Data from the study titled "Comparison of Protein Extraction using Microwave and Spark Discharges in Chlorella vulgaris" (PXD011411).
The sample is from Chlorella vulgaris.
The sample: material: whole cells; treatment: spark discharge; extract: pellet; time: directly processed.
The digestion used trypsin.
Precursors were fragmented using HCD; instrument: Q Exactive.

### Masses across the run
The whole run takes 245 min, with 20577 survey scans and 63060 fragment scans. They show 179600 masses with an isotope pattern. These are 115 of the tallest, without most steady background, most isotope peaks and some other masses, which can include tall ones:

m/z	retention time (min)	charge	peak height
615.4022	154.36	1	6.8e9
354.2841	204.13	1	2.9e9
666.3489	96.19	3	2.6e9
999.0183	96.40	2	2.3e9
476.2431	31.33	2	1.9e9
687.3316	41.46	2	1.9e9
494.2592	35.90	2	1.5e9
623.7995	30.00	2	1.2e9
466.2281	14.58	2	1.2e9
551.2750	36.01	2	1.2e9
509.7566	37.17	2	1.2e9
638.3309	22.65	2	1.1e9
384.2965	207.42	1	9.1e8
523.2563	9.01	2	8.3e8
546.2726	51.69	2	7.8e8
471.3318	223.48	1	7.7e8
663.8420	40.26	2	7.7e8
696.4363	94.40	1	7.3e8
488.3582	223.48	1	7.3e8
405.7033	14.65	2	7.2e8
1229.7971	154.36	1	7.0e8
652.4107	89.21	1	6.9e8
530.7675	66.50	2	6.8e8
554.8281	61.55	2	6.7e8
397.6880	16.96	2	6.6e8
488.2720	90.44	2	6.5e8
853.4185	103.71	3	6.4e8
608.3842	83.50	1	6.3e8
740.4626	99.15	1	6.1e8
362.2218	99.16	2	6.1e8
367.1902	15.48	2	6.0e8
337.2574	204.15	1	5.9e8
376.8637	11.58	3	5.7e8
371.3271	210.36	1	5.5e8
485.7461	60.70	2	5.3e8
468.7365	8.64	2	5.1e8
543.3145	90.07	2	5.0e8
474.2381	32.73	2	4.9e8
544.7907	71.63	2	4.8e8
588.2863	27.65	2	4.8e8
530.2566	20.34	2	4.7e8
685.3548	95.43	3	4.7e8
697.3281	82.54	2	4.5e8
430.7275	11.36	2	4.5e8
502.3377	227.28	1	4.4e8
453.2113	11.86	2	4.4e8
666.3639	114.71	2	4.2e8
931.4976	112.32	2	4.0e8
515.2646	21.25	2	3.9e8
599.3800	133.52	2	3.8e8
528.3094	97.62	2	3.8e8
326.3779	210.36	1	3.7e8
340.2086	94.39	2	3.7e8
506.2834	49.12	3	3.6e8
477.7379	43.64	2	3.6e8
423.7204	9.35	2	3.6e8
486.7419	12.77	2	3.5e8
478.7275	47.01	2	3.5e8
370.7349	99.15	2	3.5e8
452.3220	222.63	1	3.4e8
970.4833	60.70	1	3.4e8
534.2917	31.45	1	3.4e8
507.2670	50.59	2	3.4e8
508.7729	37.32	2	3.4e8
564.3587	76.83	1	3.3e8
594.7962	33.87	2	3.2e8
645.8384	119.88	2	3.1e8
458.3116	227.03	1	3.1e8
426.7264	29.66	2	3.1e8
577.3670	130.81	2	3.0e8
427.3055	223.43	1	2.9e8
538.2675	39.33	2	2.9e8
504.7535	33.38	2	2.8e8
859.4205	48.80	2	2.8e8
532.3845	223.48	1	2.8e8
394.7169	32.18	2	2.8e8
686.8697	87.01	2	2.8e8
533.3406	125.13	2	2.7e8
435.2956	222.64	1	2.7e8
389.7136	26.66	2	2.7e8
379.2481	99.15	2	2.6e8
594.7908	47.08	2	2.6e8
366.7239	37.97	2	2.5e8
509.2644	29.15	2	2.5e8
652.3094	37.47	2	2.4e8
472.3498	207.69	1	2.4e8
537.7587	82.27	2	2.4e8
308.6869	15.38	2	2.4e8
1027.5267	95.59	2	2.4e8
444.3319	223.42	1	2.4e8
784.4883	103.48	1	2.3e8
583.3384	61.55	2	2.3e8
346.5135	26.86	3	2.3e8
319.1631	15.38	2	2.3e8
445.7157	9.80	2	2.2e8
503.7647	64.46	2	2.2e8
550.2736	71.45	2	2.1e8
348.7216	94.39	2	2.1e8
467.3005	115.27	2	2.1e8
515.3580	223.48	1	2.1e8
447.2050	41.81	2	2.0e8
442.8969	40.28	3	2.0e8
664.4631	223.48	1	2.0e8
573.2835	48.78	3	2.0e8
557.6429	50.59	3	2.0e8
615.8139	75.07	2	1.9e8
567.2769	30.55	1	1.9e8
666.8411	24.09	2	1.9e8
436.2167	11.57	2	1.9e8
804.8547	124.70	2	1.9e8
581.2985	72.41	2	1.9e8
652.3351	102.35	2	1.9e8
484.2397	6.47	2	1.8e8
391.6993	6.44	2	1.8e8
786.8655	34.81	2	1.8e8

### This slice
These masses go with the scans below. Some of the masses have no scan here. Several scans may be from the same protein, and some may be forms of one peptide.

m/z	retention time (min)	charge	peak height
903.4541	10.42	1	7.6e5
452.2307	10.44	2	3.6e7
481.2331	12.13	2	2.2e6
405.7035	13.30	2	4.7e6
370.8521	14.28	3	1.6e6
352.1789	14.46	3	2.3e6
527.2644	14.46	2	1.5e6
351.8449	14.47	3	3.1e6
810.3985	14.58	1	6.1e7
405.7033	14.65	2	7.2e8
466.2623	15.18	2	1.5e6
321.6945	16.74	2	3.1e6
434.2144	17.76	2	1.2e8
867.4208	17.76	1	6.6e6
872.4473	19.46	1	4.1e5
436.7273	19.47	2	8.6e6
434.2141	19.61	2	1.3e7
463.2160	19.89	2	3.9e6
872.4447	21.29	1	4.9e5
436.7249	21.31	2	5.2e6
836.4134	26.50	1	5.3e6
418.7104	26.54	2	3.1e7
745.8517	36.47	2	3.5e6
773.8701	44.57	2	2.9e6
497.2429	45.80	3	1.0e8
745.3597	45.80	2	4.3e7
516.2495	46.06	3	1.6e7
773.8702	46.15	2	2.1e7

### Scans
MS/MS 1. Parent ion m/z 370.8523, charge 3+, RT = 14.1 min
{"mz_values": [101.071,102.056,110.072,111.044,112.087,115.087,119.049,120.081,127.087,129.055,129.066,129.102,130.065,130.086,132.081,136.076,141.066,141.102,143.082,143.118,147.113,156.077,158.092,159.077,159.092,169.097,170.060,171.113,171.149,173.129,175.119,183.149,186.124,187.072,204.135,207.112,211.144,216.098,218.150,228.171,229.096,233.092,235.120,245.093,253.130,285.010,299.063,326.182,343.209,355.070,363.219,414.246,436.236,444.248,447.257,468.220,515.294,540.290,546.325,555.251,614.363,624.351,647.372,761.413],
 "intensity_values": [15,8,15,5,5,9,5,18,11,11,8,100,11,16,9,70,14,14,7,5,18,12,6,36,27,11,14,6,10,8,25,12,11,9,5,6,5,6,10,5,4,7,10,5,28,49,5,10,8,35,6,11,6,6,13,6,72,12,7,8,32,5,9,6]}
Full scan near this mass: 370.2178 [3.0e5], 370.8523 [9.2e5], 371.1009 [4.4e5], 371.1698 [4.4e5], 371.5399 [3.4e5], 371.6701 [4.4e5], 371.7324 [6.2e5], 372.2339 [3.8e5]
Potential peptides:
1. DAYNTVKD(+57.02)K (toss-up, 40%)
2. DAYNTVK(+57.02)DK (long shot, 35%)
3. another sequence or form (long shot, 25%)
The doubt is over which residue is modified.
Explained peaks, assuming the first: y1-H2O at 129.102; y1-NH3 at 130.086; imm(Y) at 136.076; y1 at 147.113; a2 at 159.077; b2 at 187.072; y3 at 447.257; y4 at 546.325; y5 at 647.372; y6 at 761.413

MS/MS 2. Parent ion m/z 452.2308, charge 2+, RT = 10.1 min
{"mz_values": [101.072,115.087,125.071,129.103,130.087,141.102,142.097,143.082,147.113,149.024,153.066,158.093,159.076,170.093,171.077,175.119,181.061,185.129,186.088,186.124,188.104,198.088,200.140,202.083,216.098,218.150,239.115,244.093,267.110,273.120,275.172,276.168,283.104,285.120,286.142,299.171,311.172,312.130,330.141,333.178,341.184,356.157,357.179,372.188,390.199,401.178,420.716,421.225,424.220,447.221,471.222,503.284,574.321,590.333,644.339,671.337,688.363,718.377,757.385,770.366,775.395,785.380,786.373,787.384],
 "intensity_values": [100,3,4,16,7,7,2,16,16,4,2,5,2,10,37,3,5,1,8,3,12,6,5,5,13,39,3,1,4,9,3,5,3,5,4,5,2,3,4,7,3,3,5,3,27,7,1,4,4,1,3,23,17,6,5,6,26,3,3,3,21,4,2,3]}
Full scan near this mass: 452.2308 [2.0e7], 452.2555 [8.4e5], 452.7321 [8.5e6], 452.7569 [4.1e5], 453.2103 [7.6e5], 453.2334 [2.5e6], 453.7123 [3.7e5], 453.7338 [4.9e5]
Potential peptides:
1. (+57.02)-ASNALGDAK (very likely, 85%)
2. another sequence or form (long shot, 15%)
Explained peaks: a1 at 101.072; y1-H2O at 129.103; y1-NH3 at 130.087; y1 at 147.113; internal NA-CO at 158.093; internal AL at 185.129; internal NA at 186.088; a2 at 188.104; b2-H2O at 198.088; y2-H2O at 200.140; internal SN at 202.083; b2 at 216.098; y2 at 218.150; internal GDA at 244.093; internal SNA at 273.120; internal LGD at 286.142; internal NAL at 299.171; b3-H2O at 312.130; b3 at 330.141; y3 at 333.178; internal ALGD at 357.179; y4-H2O at 372.188; y4 at 390.199; b4 at 401.178; y5 at 503.284; y6 at 574.321; y7-NH3 at 671.337; y7 at 688.363; y8-H2O at 757.385; y8 at 775.395

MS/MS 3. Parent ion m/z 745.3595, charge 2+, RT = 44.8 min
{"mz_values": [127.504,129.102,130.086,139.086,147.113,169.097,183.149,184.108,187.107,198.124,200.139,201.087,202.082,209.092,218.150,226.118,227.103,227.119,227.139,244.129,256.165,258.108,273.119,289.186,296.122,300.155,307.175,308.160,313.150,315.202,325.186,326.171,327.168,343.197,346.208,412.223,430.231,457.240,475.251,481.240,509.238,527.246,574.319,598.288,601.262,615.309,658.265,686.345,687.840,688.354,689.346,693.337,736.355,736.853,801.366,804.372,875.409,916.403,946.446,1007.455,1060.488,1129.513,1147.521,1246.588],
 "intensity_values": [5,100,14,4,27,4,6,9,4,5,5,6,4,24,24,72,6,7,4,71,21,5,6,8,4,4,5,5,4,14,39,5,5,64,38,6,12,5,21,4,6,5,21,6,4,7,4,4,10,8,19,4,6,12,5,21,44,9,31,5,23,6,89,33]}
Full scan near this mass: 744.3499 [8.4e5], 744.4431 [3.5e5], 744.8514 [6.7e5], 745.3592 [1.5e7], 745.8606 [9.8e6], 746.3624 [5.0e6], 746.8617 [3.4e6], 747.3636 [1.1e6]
Potential peptides:
1. DKVSNAADDVEGAAK (near certain, 99%)
Explained peaks: y1-H2O at 129.102; y1-NH3 at 130.086; y1 at 147.113; internal VS-H2O at 169.097; internal VS at 187.107; y2-H2O at 200.139; internal SN at 202.082; y2 at 218.150; b2-H2O at 226.118; b2-NH3 at 227.103; b2 at 244.129; internal AAD at 258.108; internal SNA at 273.119; y3 at 289.186; a3 at 315.202; b3-H2O at 325.186; b3-NH3 at 326.171; b3 at 343.197; y4 at 346.208; b4-H2O at 412.223; b4 at 430.231; y5-H2O at 457.240; y5 at 475.251; b5-NH3 at 527.246; y6 at 574.319; b6-NH3 at 598.288; b6 at 615.309; b7 at 686.345; y14^2+ at 687.840; y7 at 689.346; parent-H2O^2+ at 736.355; parent-NH3^2+ at 736.853; b8 at 801.366; y8 at 804.372; y9 at 875.409; b9 at 916.403; y10 at 946.446; y11 at 1060.488; y12-H2O at 1129.513; y12 at 1147.521; y13 at 1246.588

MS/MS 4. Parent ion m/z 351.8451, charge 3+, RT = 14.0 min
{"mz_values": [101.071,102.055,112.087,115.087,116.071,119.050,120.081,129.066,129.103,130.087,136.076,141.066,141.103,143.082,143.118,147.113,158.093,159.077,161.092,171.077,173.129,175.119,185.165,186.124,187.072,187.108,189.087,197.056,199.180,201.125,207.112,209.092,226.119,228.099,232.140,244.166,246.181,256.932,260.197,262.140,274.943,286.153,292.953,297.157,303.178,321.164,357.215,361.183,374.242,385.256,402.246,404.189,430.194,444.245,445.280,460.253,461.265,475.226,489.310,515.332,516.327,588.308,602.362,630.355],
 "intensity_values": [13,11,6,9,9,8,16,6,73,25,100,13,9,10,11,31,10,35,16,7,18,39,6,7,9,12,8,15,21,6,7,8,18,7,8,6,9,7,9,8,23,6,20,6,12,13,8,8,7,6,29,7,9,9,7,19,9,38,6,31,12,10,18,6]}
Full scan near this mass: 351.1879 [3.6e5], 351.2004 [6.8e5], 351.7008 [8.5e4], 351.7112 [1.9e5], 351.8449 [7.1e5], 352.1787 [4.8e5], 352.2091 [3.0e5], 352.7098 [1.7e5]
Potential peptides:
1. DAYNTVKDK (very likely, 95%)
Explained peaks: y1-H2O at 129.103; y1-NH3 at 130.087; imm(Y) at 136.076; y1 at 147.113; a2 at 159.077; b2 at 187.072; y3-NH3^2+ at 187.108; y2 at 262.140; internal TVKD at 444.245; y4 at 489.310

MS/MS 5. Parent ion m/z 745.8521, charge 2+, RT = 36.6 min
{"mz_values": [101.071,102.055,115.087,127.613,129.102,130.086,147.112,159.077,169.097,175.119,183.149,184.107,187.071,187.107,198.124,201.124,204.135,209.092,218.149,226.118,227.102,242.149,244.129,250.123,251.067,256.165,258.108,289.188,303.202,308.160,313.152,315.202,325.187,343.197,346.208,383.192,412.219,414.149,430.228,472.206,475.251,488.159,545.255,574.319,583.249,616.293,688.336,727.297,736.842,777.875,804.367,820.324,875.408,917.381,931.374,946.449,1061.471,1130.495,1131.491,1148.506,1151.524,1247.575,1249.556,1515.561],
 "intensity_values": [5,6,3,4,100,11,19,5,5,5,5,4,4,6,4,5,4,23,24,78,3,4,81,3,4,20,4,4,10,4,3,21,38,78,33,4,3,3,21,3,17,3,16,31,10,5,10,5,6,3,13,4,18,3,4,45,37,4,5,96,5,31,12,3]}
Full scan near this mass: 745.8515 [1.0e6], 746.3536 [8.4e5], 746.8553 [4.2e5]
Relative to scan 3, the neutral mass is about 0.99 Da heavier. The peaks in common include scan 3's y2, y3, y4, y5, y6, y8, y9 and y10. Moved by the same mass: scan 3's b6 to 616.293, b9 to 917.381, y11 to 1061.471, y12 to 1148.506, y13 to 1247.575.
Potential peptides:
1. DKVSN(+0.98)AADDVEGAAK (near certain, 99%)
Explained peaks: imm(E) at 102.055; y1-H2O at 129.102; y1-NH3 at 130.086; y1 at 147.112; internal N(+0.98)A-CO at 159.077; internal VS-H2O at 169.097; internal N(+0.98)A at 187.071; internal VS at 187.107; y2-NH3 at 201.124; y2 at 218.149; b2-H2O at 226.118; b2-NH3 at 227.102; b2 at 244.129; internal N(+0.98)AA at 258.108; y3 at 289.188; a3 at 315.202; b3-H2O at 325.187; b3 at 343.197; y4 at 346.208; b4-H2O at 412.219; b4 at 430.228; y5 at 475.251; b5 at 545.255; y6 at 574.319; b6 at 616.293; y14^2+ at 688.336; parent-H2O^2+ at 736.842; y8 at 804.367; y9 at 875.408; b9 at 917.381; y10 at 946.449; y11 at 1061.471; y12-H2O at 1130.495; y12-NH3 at 1131.491; y12 at 1148.506; y13 at 1247.575

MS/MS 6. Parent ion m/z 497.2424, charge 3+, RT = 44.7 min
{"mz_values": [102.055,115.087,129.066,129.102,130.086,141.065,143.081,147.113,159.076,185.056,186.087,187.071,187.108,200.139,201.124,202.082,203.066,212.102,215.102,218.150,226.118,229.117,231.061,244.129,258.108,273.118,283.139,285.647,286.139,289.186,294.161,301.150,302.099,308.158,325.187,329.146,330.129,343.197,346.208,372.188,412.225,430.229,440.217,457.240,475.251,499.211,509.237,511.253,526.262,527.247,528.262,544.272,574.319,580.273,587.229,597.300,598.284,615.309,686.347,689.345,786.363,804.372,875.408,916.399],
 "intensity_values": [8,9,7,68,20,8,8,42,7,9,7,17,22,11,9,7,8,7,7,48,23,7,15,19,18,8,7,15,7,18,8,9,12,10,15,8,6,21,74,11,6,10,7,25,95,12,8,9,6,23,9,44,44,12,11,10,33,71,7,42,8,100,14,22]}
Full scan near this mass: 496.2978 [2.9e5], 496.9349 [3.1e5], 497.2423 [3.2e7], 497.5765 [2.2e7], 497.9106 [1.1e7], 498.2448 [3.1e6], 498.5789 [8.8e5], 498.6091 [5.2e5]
Same neutral mass as scan 3, at another charge and at about the same time. The peaks in common include scan 3's y2, y3, y4, y5, y6, y7, y8 and y9.
Potential peptides:
1. DKVSNAADDVEGAAK (near certain, 99%)
Explained peaks: imm(E) at 102.055; internal AA-CO at 115.087; internal GA at 129.066; y1-H2O at 129.102; y1-NH3 at 130.086; internal AA at 143.081; y1 at 147.113; internal AD-CO at 159.076; internal NA at 186.087; internal AD at 187.071; internal VS at 187.108; y2-H2O at 200.139; y2-NH3 at 201.124; internal SN at 202.082; internal DD-CO at 203.066; internal DV at 215.102; y2 at 218.150; b2-H2O at 226.118; internal VE at 229.117; internal DD at 231.061; b2 at 244.129; internal AAD at 258.108; internal SNA at 273.118; internal VSN-H2O at 283.139; internal VEG at 286.139; y3 at 289.186; internal VSN at 301.150; internal ADD at 302.099; b6^2+ at 308.158; b3-H2O at 325.187; internal EGAA at 329.146; internal DDV at 330.129; b3 at 343.197; y4 at 346.208; internal VSNA at 372.188; b4 at 430.229; y5-H2O at 457.240; y5 at 475.251; b5-H2O at 526.262; b5-NH3 at 527.247; b5 at 544.272; y6 at 574.319; b6-H2O at 597.300; b6-NH3 at 598.284; b6 at 615.309; b7 at 686.347; y7 at 689.345; y8-H2O at 786.363; y8 at 804.372; y9 at 875.408; b9 at 916.399

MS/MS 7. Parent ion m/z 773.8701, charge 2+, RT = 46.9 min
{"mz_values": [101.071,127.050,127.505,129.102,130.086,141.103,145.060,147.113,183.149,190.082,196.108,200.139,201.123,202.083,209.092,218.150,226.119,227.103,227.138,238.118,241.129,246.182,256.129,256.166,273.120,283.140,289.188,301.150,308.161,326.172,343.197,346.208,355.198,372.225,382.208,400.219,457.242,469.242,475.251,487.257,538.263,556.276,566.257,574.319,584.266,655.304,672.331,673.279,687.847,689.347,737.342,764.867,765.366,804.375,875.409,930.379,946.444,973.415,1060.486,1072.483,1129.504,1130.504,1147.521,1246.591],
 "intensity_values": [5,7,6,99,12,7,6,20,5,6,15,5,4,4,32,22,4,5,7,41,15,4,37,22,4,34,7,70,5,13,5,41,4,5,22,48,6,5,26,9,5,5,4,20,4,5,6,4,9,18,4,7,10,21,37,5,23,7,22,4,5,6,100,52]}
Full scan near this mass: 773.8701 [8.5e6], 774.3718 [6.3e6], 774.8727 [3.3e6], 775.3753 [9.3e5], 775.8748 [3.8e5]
Against scan 6, the neutral mass is about 57.02 Da heavier. The peaks in common include scan 6's y2, y3, y4, y5, y6, y7, y8 and y9. Moved by the same mass: scan 6's b2 to 301.150, b3 to 400.219, b6 to 672.331, b9 to 973.415.
Potential peptides:
1. (+57.02)-DKVSNAADDVEGAAK (very likely, 85%)
2. another sequence or form (long shot, 15%)
Explained peaks: y1-H2O at 129.102; y1-NH3 at 130.086; a1 at 145.060; y1 at 147.113; y2-H2O at 200.139; y2-NH3 at 201.123; internal SN at 202.083; y2 at 218.150; internal SNA at 273.120; b2-H2O at 283.140; y3 at 289.188; b2 at 301.150; y4 at 346.208; a3 at 372.225; b3-H2O at 382.208; b3 at 400.219; y5-H2O at 457.242; b4-H2O at 469.242; y5 at 475.251; y6 at 574.319; b5-NH3 at 584.266; b6-NH3 at 655.304; b6 at 672.331; y14^2+ at 687.847; y7 at 689.347; parent-H2O^2+ at 764.867; parent-H2O^2+ iso1 at 765.366; y8 at 804.375; y9 at 875.409; y10 at 946.444; b9 at 973.415; y11 at 1060.486; b10 at 1072.483; y12-H2O at 1129.504; y12-NH3 at 1130.504; y12 at 1147.521; y13 at 1246.591

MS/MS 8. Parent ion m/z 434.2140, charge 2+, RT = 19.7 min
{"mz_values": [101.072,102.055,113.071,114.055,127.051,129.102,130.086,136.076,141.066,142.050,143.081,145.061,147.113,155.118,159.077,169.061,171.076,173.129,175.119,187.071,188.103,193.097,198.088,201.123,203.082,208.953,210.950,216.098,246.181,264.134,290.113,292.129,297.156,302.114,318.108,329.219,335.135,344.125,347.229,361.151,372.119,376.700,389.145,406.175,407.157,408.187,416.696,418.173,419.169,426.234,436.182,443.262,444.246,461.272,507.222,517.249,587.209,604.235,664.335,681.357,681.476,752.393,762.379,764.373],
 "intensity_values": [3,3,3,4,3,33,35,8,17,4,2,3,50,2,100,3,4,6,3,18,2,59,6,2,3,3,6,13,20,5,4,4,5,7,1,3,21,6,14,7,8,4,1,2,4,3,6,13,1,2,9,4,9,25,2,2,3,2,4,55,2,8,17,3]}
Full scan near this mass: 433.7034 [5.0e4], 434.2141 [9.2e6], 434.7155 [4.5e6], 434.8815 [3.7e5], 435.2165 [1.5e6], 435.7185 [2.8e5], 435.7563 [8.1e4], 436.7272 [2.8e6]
Potential peptides: not identified

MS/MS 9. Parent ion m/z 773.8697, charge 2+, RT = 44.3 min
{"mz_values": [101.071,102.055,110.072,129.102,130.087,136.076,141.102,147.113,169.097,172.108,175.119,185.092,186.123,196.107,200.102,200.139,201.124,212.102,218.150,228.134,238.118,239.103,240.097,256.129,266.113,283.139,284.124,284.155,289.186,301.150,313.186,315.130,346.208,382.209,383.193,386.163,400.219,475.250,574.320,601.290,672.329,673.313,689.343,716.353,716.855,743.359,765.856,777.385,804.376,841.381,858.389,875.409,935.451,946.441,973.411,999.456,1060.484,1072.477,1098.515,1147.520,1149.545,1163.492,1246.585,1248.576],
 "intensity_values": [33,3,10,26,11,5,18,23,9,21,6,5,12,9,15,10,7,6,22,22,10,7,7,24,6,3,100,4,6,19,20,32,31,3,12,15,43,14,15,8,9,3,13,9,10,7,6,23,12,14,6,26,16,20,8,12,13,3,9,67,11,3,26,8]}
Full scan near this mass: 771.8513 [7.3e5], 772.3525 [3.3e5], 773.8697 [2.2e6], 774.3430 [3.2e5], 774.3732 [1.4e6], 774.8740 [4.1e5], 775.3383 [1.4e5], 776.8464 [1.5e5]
The same precursor as scan 7, but 3 min earlier. The peaks in common include scan 7's y6, y7, y8, y9, y10, y11, y12 and y13.
Potential peptides:
1. (+57.02)-DKVSNAADDVEGAAK (likely, 65%)
2. DK(+57.02)VSNAADDVEGAAK (long shot, 5%)
3. another sequence or form (long shot, 30%)
The doubt is over which residue is modified.
Explained peaks, assuming the first: imm(E) at 102.055; y1-H2O at 129.102; y1-NH3 at 130.087; y1 at 147.113; internal GAA at 200.102; y2-H2O at 200.139; y2-NH3 at 201.124; y2 at 218.150; b2-H2O at 283.139; b2-NH3 at 284.124; y3 at 289.186; b2 at 301.150; y4 at 346.208; b3-H2O at 382.209; b3-NH3 at 383.193; b3 at 400.219; y5 at 475.250; y6 at 574.320; b5 at 601.290; b6 at 672.329; y7 at 689.343; b7 at 743.359; y8 at 804.376; b8 at 858.389; y9 at 875.409; y10 at 946.441; b9 at 973.411; y11 at 1060.484; b10 at 1072.477; y12 at 1147.520; y13 at 1246.585

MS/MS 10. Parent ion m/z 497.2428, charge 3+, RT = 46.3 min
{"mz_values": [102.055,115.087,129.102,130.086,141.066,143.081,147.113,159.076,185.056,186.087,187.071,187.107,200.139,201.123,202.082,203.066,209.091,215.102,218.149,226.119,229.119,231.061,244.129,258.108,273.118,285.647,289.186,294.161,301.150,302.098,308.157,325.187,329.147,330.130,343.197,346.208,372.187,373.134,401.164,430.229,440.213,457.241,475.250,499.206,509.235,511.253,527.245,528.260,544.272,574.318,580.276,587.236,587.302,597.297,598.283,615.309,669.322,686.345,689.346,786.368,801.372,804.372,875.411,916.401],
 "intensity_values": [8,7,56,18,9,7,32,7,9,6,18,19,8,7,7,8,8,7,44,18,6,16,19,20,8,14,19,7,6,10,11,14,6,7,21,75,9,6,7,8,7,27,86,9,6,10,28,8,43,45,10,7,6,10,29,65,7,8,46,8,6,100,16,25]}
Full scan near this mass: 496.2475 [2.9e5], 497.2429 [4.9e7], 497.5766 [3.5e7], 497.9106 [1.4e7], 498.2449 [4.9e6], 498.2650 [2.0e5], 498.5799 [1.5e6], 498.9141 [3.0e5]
Same precursor as scan 6, but 2 min later. Recurring here: that scan's y2, y3, y4, y5, y6, y7, y8 and y9.
Potential peptides:
1. DKVSNAADDVEGAAK (near certain, 99%)
Explained peaks: imm(E) at 102.055; internal AA-CO at 115.087; y1-H2O at 129.102; y1-NH3 at 130.086; internal AA at 143.081; y1 at 147.113; internal AD-CO at 159.076; internal NA at 186.087; internal AD at 187.071; internal VS at 187.107; y2-H2O at 200.139; y2-NH3 at 201.123; internal SN at 202.082; internal DD-CO at 203.066; internal DV at 215.102; y2 at 218.149; b2-H2O at 226.119; internal VE at 229.119; internal DD at 231.061; b2 at 244.129; internal AAD at 258.108; internal SNA at 273.118; y3 at 289.186; internal VSN at 301.150; internal ADD at 302.098; b6^2+ at 308.157; b3-H2O at 325.187; internal EGAA at 329.147; internal DDV at 330.130; b3 at 343.197; y4 at 346.208; internal VSNA at 372.187; internal AADD at 373.134; internal ADDV at 401.164; b4 at 430.229; y5-H2O at 457.241; y5 at 475.250; b5-NH3 at 527.245; b5 at 544.272; y6 at 574.318; b6-H2O at 597.297; b6-NH3 at 598.283; b6 at 615.309; b7-NH3 at 669.322; b7 at 686.345; y7 at 689.346; y8-H2O at 786.368; b8 at 801.372; y8 at 804.372; y9 at 875.411; b9 at 916.401

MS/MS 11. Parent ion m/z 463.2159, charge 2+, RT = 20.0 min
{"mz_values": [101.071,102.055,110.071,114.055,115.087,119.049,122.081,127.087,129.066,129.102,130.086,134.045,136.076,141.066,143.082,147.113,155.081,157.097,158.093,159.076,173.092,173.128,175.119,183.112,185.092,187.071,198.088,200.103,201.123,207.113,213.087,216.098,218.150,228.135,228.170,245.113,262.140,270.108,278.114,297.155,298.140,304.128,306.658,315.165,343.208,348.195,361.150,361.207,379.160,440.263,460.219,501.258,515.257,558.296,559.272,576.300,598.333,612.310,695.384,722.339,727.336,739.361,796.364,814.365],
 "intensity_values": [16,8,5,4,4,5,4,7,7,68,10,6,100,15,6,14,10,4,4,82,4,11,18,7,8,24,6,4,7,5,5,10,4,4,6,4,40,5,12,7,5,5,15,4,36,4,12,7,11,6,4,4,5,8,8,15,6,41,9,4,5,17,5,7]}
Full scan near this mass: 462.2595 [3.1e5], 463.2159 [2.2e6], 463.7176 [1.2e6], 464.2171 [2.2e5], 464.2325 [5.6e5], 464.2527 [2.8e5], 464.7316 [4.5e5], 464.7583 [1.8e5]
Against scan 4, this peptide measures about 128.10 Da lighter. Recurring here: scan 4's b2. Moved by the same mass: scan 4's y2 to 134.045 (y1 here), y4 to 361.207 (y3 here).
Potential peptides:
1. DAYNTVKD (near certain, 98%)
Explained peaks: y1 at 134.045; imm(Y) at 136.076; a2 at 159.076; b2 at 187.071; y2-NH3 at 245.113; y2 at 262.140; internal NTV-H2O at 297.155; internal NTV at 315.165; internal YNT-H2O at 361.150; y3 at 361.207; internal YNT at 379.160; y5-NH3 at 559.272; y5 at 576.300; y6-NH3 at 722.339; y6 at 739.361

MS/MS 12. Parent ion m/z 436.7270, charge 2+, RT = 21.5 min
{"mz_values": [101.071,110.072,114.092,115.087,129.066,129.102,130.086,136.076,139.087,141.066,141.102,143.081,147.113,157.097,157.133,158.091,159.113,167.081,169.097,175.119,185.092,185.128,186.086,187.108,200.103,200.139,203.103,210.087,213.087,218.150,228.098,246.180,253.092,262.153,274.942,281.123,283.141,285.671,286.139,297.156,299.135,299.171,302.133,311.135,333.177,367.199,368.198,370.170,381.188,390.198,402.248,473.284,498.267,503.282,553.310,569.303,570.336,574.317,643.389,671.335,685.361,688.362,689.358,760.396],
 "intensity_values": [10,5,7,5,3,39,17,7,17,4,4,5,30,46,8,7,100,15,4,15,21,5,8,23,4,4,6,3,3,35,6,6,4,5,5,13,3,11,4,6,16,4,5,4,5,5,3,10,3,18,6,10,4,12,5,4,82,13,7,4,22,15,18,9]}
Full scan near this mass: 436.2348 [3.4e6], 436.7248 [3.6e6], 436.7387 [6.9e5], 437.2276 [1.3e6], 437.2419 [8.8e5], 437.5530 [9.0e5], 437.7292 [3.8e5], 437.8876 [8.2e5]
Compared with scan 2, this peptide measures about 31.01 Da lighter. Shared peaks include that scan's y1, y2, y3, y4, y5, y6 and y7. Shifted by that mass: that scan's b2 to 185.092, b3 to 299.135, b4 to 370.170.
Potential peptides:
1. (+26.02)-ASNALGDAK (very likely, 85%)
2. another sequence or form (long shot, 15%)
Explained peaks: y1-H2O at 129.102; y1-NH3 at 130.086; y1 at 147.113; a2 at 157.097; b2-H2O at 167.081; b2 at 185.092; y2-H2O at 200.139; y2 at 218.150; b3-H2O at 281.123; internal LGD at 286.139; b3 at 299.135; internal NAL at 299.171; y3 at 333.177; b4 at 370.170; y4 at 390.198; y5 at 503.282; y6 at 574.317; y7-NH3 at 671.335; y7 at 688.362

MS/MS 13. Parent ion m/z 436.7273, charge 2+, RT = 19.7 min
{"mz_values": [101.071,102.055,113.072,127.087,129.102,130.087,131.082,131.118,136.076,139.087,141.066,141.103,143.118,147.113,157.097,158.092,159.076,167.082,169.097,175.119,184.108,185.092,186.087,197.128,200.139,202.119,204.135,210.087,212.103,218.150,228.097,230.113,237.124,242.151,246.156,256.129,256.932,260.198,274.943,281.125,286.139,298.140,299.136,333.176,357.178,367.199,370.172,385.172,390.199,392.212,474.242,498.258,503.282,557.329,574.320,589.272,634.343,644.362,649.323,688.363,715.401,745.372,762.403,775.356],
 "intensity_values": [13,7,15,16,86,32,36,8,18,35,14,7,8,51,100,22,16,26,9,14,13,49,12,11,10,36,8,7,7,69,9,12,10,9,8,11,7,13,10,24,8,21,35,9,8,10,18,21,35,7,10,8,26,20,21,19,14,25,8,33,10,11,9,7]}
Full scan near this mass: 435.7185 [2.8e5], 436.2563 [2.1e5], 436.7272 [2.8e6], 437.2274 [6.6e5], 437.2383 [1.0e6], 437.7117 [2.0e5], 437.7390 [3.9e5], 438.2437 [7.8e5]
Same precursor as scan 12, but 2 min earlier. Shared peaks include scan 12's b4, y1, y2, y3, y4, y5, y6 and y7.
Potential peptides:
1. (+26.02)-ASNALGDAK (very likely, 90%)
Explained peaks: y1-H2O at 129.102; y1-NH3 at 130.087; y1 at 147.113; a2 at 157.097; internal NA-CO at 158.092; b2-H2O at 167.082; b2 at 185.092; internal NA at 186.087; y2-H2O at 200.139; y2 at 218.150; internal ALG at 242.151; b3-H2O at 281.125; internal LGD at 286.139; b3 at 299.136; y3 at 333.176; internal ALGD at 357.178; b4 at 370.172; y4 at 390.199; y5 at 503.282; y6 at 574.320; y7 at 688.363

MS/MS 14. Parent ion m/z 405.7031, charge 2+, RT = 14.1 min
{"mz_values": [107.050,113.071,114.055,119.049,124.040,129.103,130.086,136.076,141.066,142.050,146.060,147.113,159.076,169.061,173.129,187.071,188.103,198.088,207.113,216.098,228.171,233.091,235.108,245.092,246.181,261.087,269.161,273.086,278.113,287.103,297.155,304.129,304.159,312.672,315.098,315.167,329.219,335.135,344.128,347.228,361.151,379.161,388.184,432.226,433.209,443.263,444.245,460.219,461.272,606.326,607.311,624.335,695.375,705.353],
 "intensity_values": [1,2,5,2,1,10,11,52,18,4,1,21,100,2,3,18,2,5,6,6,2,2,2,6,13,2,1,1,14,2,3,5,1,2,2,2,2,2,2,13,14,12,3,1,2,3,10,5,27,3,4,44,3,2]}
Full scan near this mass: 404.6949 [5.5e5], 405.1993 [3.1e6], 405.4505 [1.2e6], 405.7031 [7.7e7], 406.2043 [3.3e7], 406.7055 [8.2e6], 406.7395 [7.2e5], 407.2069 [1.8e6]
Relative to scan 11, this peptide measures about 115.03 Da lighter. The peaks in common include that scan's b2. Moved by the same mass: scan 11's y2 to 147.113 (y1 here), y3 to 246.181 (y2 here), y5 to 461.272 (y4 here), y6 to 624.335 (y5 here).
Potential peptides:
1. DAYNTVK (near certain, 99%)
Explained peaks: y1-H2O at 129.103; y1-NH3 at 130.086; imm(Y) at 136.076; y1 at 147.113; a2 at 159.076; b2-H2O at 169.061; b2 at 187.071; internal NT-CO at 188.103; internal NT-H2O at 198.088; internal AY-CO at 207.113; internal NT at 216.098; y2-H2O at 228.171; internal AY at 235.108; y2 at 246.181; internal YN at 278.113; internal NTV-H2O at 297.155; y5-NH3^2+ at 304.159; y5^2+ at 312.672; internal NTV at 315.167; y3-H2O at 329.219; y3 at 347.228; internal YNT-H2O at 361.151; internal YNT at 379.161; y4-H2O at 443.263; y4-NH3 at 444.245; y4 at 461.272; y5-H2O at 606.326; y5-NH3 at 607.311; y5 at 624.335; y6 at 695.375

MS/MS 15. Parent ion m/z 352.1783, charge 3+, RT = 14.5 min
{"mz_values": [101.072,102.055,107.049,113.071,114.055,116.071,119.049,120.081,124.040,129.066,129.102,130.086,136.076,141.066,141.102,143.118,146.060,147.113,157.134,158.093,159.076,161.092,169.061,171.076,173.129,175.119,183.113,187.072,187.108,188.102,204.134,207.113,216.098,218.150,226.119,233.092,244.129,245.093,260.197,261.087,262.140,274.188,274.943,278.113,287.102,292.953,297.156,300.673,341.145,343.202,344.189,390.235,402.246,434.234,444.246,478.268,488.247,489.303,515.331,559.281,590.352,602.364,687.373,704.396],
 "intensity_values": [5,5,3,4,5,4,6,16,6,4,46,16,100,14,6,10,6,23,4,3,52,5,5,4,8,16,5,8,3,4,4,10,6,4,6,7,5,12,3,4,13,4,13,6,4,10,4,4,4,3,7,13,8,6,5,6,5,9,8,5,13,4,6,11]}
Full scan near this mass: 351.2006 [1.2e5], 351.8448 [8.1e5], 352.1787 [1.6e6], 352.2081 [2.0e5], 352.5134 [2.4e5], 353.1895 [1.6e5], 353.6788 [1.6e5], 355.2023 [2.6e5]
Potential peptides:
1. DAYNTVKDK isolated at M+1 (near certain, 99%)
Explained peaks: y1-H2O at 129.102; y1-NH3 at 130.086; imm(Y) at 136.076; y1 at 147.113; a2 at 159.076; b2-H2O at 169.061; b2 at 187.072; y3-NH3^2+ at 187.108; internal NT-CO at 188.102; internal NT at 216.098; y2-H2O at 244.129; y2 at 262.140; internal YN at 278.113; y6-NH3^2+ at 344.189; y3 at 390.235; y7^2+ at 434.234; internal TVKD at 444.246; y4 at 489.303; y5 at 590.352; y6-NH3 at 687.373; y6 at 704.396

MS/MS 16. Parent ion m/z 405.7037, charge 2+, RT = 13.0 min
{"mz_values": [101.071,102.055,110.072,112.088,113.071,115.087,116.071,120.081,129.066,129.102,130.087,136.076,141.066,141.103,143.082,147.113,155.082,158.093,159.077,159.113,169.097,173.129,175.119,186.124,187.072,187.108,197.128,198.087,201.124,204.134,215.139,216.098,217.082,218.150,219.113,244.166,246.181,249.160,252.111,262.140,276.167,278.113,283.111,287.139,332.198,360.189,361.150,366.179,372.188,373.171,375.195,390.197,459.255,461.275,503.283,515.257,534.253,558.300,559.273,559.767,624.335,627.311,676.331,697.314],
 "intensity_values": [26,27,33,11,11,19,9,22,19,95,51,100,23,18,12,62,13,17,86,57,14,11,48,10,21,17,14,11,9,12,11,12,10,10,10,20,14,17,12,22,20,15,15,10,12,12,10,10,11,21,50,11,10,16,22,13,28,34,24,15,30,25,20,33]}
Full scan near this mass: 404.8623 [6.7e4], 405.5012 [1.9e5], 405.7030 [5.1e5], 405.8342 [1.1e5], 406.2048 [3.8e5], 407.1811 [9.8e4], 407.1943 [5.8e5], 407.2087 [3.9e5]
Same precursor as scan 14. Recurring here: scan 14's b2, y1, y2, y4 and y5.
Potential peptides:
1. DAYNTVK (very likely, 90%)
Explained peaks: y1-H2O at 129.102; y1-NH3 at 130.087; imm(Y) at 136.076; y1 at 147.113; a2 at 159.077; b2 at 187.072; y2 at 246.181; y4 at 461.275; y5 at 624.335

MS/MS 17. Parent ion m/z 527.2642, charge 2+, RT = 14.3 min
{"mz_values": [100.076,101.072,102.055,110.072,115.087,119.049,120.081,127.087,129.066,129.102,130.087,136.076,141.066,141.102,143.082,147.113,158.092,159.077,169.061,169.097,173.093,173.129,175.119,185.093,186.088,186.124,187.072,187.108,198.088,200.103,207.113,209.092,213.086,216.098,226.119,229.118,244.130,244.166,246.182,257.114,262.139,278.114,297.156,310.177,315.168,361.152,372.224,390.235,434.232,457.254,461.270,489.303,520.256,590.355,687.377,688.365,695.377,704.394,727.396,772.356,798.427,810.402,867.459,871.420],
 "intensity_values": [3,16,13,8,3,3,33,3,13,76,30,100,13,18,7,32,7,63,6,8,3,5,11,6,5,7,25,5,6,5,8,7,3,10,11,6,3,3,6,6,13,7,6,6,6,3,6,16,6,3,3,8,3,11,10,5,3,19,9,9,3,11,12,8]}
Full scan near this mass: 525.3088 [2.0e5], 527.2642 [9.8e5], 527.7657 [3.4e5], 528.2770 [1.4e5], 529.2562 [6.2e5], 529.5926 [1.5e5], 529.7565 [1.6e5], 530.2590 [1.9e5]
The same neutral mass as scan 4, in a different charge state and at about the same time. Shared peaks include that scan's b2, y1, y2 and y4.
Potential peptides:
1. DAYNTVKDK (near certain, 99%)
Explained peaks: y1-H2O at 129.102; y1-NH3 at 130.087; imm(Y) at 136.076; y1 at 147.113; a2 at 159.077; b2-H2O at 169.061; b2 at 187.072; internal NT-H2O at 198.088; internal NT at 216.098; y2-H2O at 244.130; y2 at 262.139; internal YN at 278.114; internal NTV-H2O at 297.156; internal NTV at 315.168; y3-H2O at 372.224; y3 at 390.235; y7^2+ at 434.232; y4 at 489.303; y5 at 590.355; y6 at 704.394; y7 at 867.459

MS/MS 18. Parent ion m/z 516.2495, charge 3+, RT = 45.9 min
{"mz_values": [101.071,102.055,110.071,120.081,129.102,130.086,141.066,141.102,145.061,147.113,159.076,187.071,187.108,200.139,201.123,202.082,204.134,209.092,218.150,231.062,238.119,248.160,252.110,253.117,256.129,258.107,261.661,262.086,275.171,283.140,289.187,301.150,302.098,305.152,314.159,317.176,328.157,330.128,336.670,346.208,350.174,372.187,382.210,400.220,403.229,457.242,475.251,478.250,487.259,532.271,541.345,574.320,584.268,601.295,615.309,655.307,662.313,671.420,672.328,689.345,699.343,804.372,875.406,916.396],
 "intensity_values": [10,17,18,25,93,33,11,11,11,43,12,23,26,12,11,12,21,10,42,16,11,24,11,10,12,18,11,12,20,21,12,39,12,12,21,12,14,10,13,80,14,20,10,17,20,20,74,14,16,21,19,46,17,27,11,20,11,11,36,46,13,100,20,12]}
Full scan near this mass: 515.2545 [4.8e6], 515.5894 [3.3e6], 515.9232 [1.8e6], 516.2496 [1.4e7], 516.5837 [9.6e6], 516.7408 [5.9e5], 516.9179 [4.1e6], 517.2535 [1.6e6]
Same neutral mass as scan 7, at another charge. The peaks in common include scan 7's y2, y3, y4, y5, y6, y7, y8 and y9.
Potential peptides:
1. (+57.02)-DKVSNAADDVEGAAK (likely, 70%)
2. another sequence or form (long shot, 30%)
Explained peaks: imm(E) at 102.055; y1-H2O at 129.102; y1-NH3 at 130.086; a1 at 145.061; y1 at 147.113; internal AD-CO at 159.076; internal AD at 187.071; internal VS at 187.108; y2-H2O at 200.139; y2-NH3 at 201.123; internal SN at 202.082; y2 at 218.150; internal DD at 231.062; internal AAD at 258.107; b2-H2O at 283.140; y3 at 289.187; b2 at 301.150; internal ADD at 302.098; b6-NH3^2+ at 328.157; internal DDV at 330.128; b6^2+ at 336.670; y4 at 346.208; b7^2+ at 372.187; b3-H2O at 382.210; b3 at 400.220; y5-H2O at 457.242; y5 at 475.251; y6 at 574.320; b5-NH3 at 584.268; b5 at 601.295; b6-NH3 at 655.307; b6 at 672.328; y7 at 689.345; y8 at 804.372; y9 at 875.406

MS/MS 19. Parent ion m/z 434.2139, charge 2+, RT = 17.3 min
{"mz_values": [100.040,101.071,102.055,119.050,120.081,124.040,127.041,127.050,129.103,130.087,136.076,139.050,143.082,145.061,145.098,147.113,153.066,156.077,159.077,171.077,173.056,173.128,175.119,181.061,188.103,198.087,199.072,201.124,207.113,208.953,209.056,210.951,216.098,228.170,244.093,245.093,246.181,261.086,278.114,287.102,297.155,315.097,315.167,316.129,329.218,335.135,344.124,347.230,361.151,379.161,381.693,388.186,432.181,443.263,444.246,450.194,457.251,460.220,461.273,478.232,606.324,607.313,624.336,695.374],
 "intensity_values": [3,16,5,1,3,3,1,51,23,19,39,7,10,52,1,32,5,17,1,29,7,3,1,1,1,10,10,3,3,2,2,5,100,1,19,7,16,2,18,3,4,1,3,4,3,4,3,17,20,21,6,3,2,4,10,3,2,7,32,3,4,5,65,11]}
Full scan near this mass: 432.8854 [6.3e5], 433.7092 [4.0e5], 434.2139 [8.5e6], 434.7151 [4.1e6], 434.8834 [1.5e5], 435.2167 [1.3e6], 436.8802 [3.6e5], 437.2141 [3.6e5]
Against scan 16, the neutral mass is about 57.02 Da heavier. Recurring here: that scan's y1, y2, y4 and y5. Moved by the same mass: that scan's b2 to 244.093.
Potential peptides:
1. (+57.02)-DAYNTVK (very likely, 85%)
2. another sequence or form (long shot, 15%)
Explained peaks: y1-H2O at 129.103; y1-NH3 at 130.087; imm(Y) at 136.076; a1 at 145.061; y1 at 147.113; b1 at 173.056; internal TV-CO at 173.128; internal TV at 201.124; a2 at 216.098; y2-H2O at 228.170; b2 at 244.093; y2 at 246.181; internal YN at 278.114; internal NTV-H2O at 297.155; internal NTV at 315.167; y3-H2O at 329.218; y3 at 347.230; a3 at 379.161; y4-H2O at 443.263; y4-NH3 at 444.246; y4 at 461.273; internal YNTV at 478.232; y5-H2O at 606.324; y5-NH3 at 607.313; y5 at 624.336; y6 at 695.374

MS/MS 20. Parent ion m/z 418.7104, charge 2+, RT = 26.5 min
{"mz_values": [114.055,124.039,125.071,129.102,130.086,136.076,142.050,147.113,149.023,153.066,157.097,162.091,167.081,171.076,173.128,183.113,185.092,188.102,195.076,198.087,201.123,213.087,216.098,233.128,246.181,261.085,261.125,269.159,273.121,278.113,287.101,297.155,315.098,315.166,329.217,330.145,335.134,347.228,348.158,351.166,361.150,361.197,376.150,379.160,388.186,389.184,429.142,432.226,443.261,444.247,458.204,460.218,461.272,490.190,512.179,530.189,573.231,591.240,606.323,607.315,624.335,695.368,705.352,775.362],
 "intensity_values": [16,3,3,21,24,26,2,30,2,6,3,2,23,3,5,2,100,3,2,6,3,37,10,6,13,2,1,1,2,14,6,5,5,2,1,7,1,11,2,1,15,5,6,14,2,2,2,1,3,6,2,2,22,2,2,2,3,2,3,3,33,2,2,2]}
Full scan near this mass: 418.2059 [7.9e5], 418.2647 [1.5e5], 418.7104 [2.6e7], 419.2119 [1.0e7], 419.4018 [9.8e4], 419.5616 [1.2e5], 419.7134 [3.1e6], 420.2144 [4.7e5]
Against scan 16, the neutral mass is about 26.01 Da heavier. Recurring here: that scan's y1, y2, y4 and y5. Moved by the same mass: scan 16's b2 to 213.087.
Potential peptides:
1. (+26.02)-DAYNTVK (very likely, 85%)
2. another sequence or form (long shot, 15%)
Explained peaks: a1 at 114.055; y1-H2O at 129.102; y1-NH3 at 130.086; imm(Y) at 136.076; b1 at 142.050; y1 at 147.113; internal TV-CO at 173.128; internal TV-H2O at 183.113; a2 at 185.092; internal NT-CO at 188.102; b2-H2O at 195.076; internal NT-H2O at 198.087; internal TV at 201.123; b2 at 213.087; internal NT at 216.098; y2 at 246.181; internal YN at 278.113; internal NTV-H2O at 297.155; internal NTV at 315.166; y3-H2O at 329.217; y3 at 347.228; a3 at 348.158; internal YNT-H2O at 361.150; b3 at 376.150; internal YNT at 379.160; y4-H2O at 443.261; y4-NH3 at 444.247; y4 at 461.272; b4 at 490.190; b5-H2O at 573.231; b5 at 591.240; y5-H2O at 606.323; y5 at 624.335; y6 at 695.368

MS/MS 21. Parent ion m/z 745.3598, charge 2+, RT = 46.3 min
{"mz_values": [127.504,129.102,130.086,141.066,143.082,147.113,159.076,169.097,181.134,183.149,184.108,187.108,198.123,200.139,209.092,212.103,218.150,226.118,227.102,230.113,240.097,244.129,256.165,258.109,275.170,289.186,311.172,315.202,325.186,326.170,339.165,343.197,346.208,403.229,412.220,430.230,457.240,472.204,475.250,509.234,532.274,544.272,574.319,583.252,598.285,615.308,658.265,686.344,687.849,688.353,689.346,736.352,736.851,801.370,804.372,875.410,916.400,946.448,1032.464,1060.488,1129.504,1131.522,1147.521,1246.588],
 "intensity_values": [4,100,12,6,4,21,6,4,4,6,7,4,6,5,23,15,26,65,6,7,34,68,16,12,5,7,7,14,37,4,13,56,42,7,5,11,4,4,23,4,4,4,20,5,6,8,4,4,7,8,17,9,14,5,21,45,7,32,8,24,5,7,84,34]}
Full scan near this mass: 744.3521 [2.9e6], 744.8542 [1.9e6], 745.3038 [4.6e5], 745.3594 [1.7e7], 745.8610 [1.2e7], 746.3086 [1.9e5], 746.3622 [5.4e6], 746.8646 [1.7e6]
Same neutral mass as scan 6, in a different charge state, but 2 min later. Shared peaks include scan 6's y2, y3, y4, y5, y6, y7, y8 and y9.
Potential peptides:
1. DKVSNAADDVEGAAK (near certain, 99%)
Explained peaks: y1-H2O at 129.102; y1-NH3 at 130.086; internal AA at 143.082; y1 at 147.113; internal VS-H2O at 169.097; internal VS at 187.108; y2-H2O at 200.139; y2 at 218.150; b2-H2O at 226.118; b2-NH3 at 227.102; b2 at 244.129; internal AAD at 258.109; y3 at 289.186; a3 at 315.202; b3-H2O at 325.186; b3-NH3 at 326.170; b3 at 343.197; y4 at 346.208; b4-H2O at 412.220; b4 at 430.230; y5-H2O at 457.240; y5 at 475.250; b5 at 544.272; y6 at 574.319; b6-NH3 at 598.285; b6 at 615.308; b7 at 686.344; y14^2+ at 687.849; y14^2+ iso1 at 688.353; y7 at 689.346; parent-H2O^2+ at 736.352; parent-NH3^2+ at 736.851; b8 at 801.370; y8 at 804.372; y9 at 875.410; b9 at 916.400; y10 at 946.448; y11 at 1060.488; y12-H2O at 1129.504; y12 at 1147.521; y13 at 1246.588

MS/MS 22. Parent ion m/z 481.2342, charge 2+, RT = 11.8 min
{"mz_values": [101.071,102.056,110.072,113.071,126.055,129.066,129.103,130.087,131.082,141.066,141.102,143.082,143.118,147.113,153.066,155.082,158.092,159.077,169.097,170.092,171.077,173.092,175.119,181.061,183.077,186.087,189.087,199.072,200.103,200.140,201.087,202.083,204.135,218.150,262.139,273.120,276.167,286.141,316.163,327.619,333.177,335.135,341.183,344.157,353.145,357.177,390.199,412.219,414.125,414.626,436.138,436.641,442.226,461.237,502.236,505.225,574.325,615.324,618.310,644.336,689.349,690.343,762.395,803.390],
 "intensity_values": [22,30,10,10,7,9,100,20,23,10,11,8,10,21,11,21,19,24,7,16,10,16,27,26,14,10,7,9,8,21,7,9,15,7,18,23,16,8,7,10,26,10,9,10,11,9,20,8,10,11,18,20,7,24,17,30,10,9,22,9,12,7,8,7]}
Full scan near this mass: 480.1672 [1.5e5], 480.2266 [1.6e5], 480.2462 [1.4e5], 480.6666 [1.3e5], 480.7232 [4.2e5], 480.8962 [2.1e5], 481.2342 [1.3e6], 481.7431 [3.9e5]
Potential peptides:
1. ASNALGDAKD (near certain, 99%)
Explained peaks: a2 at 131.082; b2-H2O at 141.066; b2 at 159.077; y2 at 262.139; b3 at 273.120; internal LGD at 286.141; a4 at 316.163; y3 at 333.177; b4 at 344.157; internal ALGD at 357.177; y5 at 505.225; y6 at 618.310; y7 at 689.349; y8 at 803.390

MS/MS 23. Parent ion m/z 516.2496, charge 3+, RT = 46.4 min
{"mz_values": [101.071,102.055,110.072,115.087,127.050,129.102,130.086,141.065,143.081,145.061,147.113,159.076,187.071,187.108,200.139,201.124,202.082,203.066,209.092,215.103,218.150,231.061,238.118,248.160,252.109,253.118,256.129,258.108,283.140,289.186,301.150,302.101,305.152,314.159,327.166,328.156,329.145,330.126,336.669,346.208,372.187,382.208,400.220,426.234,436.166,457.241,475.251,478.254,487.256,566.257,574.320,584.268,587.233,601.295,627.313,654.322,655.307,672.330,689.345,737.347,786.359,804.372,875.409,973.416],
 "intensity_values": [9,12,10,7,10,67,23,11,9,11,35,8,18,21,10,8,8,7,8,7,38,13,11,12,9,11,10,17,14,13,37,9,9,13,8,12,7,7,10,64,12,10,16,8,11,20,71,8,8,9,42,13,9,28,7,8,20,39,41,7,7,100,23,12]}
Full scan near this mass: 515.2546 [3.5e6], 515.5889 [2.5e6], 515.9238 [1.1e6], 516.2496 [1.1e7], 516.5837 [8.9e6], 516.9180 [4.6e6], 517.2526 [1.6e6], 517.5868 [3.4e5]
The same neutral mass as scan 7, in a different charge state and at about the same time. The peaks in common include scan 7's y2, y3, y4, y5, y6, y7, y8 and y9.
Potential peptides:
1. (+57.02)-DKVSNAADDVEGAAK (likely, 70%)
2. another sequence or form (long shot, 30%)
Explained peaks: imm(E) at 102.055; internal AA-CO at 115.087; y1-H2O at 129.102; y1-NH3 at 130.086; internal AA at 143.081; a1 at 145.061; y1 at 147.113; internal AD-CO at 159.076; internal AD at 187.071; internal VS at 187.108; y2-H2O at 200.139; y2-NH3 at 201.124; internal SN at 202.082; internal DD-CO at 203.066; internal DV at 215.103; y2 at 218.150; internal DD at 231.061; internal AAD at 258.108; b2-H2O at 283.140; y3 at 289.186; b2 at 301.150; internal ADD at 302.101; b6-NH3^2+ at 328.156; internal EGAA at 329.145; internal DDV at 330.126; b6^2+ at 336.669; y4 at 346.208; b7^2+ at 372.187; b3-H2O at 382.208; b3 at 400.220; y5-H2O at 457.241; y5 at 475.251; b4 at 487.256; y6 at 574.320; b5-NH3 at 584.268; b5 at 601.295; b6-H2O at 654.322; b6-NH3 at 655.307; b6 at 672.330; y7 at 689.345; y8-H2O at 786.359; y8 at 804.372; y9 at 875.409; b9 at 973.416

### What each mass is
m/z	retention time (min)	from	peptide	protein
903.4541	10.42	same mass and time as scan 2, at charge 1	(+57.02)-ASNALGDAK	Antifreeze protein (A0A9D4TG85)
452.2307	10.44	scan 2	(+57.02)-ASNALGDAK	Antifreeze protein (A0A9D4TG85)
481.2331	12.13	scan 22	ASNALGDAKD	Antifreeze protein (A0A9D4TG85)
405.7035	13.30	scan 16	DAYNTVK	Antifreeze protein (A0A9D4TG85)
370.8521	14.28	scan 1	DAYNTVKD(+57.02)K (only a guess)	Antifreeze protein (A0A9D4TG85), if the peptide is right
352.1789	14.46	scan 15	DAYNTVKDK isolated at M+1	Antifreeze protein (A0A9D4TG85)
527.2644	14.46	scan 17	DAYNTVKDK	Antifreeze protein (A0A9D4TG85)
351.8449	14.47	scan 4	DAYNTVKDK	Antifreeze protein (A0A9D4TG85)
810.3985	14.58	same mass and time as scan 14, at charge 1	DAYNTVK	Antifreeze protein (A0A9D4TG85)
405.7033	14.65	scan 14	DAYNTVK	Antifreeze protein (A0A9D4TG85)
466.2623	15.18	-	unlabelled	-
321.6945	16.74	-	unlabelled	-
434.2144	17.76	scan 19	(+57.02)-DAYNTVK	Antifreeze protein (A0A9D4TG85)
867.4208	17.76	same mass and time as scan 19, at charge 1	(+57.02)-DAYNTVK	Antifreeze protein (A0A9D4TG85)
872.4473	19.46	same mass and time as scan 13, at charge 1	(+26.02)-ASNALGDAK	Antifreeze protein (A0A9D4TG85)
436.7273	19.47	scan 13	(+26.02)-ASNALGDAK	Antifreeze protein (A0A9D4TG85)
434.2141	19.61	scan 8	unlabelled	-
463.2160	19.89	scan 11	DAYNTVKD	Antifreeze protein (A0A9D4TG85)
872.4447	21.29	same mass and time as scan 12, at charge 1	(+26.02)-ASNALGDAK	Antifreeze protein (A0A9D4TG85)
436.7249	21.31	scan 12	(+26.02)-ASNALGDAK	Antifreeze protein (A0A9D4TG85)
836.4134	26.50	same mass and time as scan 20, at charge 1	(+26.02)-DAYNTVK	Antifreeze protein (A0A9D4TG85)
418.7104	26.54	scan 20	(+26.02)-DAYNTVK	Antifreeze protein (A0A9D4TG85)
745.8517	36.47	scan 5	DKVSN(+0.98)AADDVEGAAK	Antifreeze protein (A0A9D4TG85)
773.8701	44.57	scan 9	(+57.02)-DKVSNAADDVEGAAK (uncertain)	Antifreeze protein (A0A9D4TG85), if the peptide is right
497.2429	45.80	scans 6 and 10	DKVSNAADDVEGAAK	Antifreeze protein (A0A9D4TG85)
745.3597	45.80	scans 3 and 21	DKVSNAADDVEGAAK	Antifreeze protein (A0A9D4TG85)
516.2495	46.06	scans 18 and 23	(+57.02)-DKVSNAADDVEGAAK (uncertain)	Antifreeze protein (A0A9D4TG85), if the peptide is right
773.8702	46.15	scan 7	(+57.02)-DKVSNAADDVEGAAK	Antifreeze protein (A0A9D4TG85)

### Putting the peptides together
- Scans 2, 3, 4, 5, 6, 7, 10, 11, 12, 13, 14, 15, 16, 17, 19, 20, 21 and 22: 6 peptides of Antifreeze protein (D9Q98_008220, A0A9D4TG85). These scans cover residues 98-107 and 111-132 of its 179 residues. Scans 1, 9, 18 and 23 may belong here too.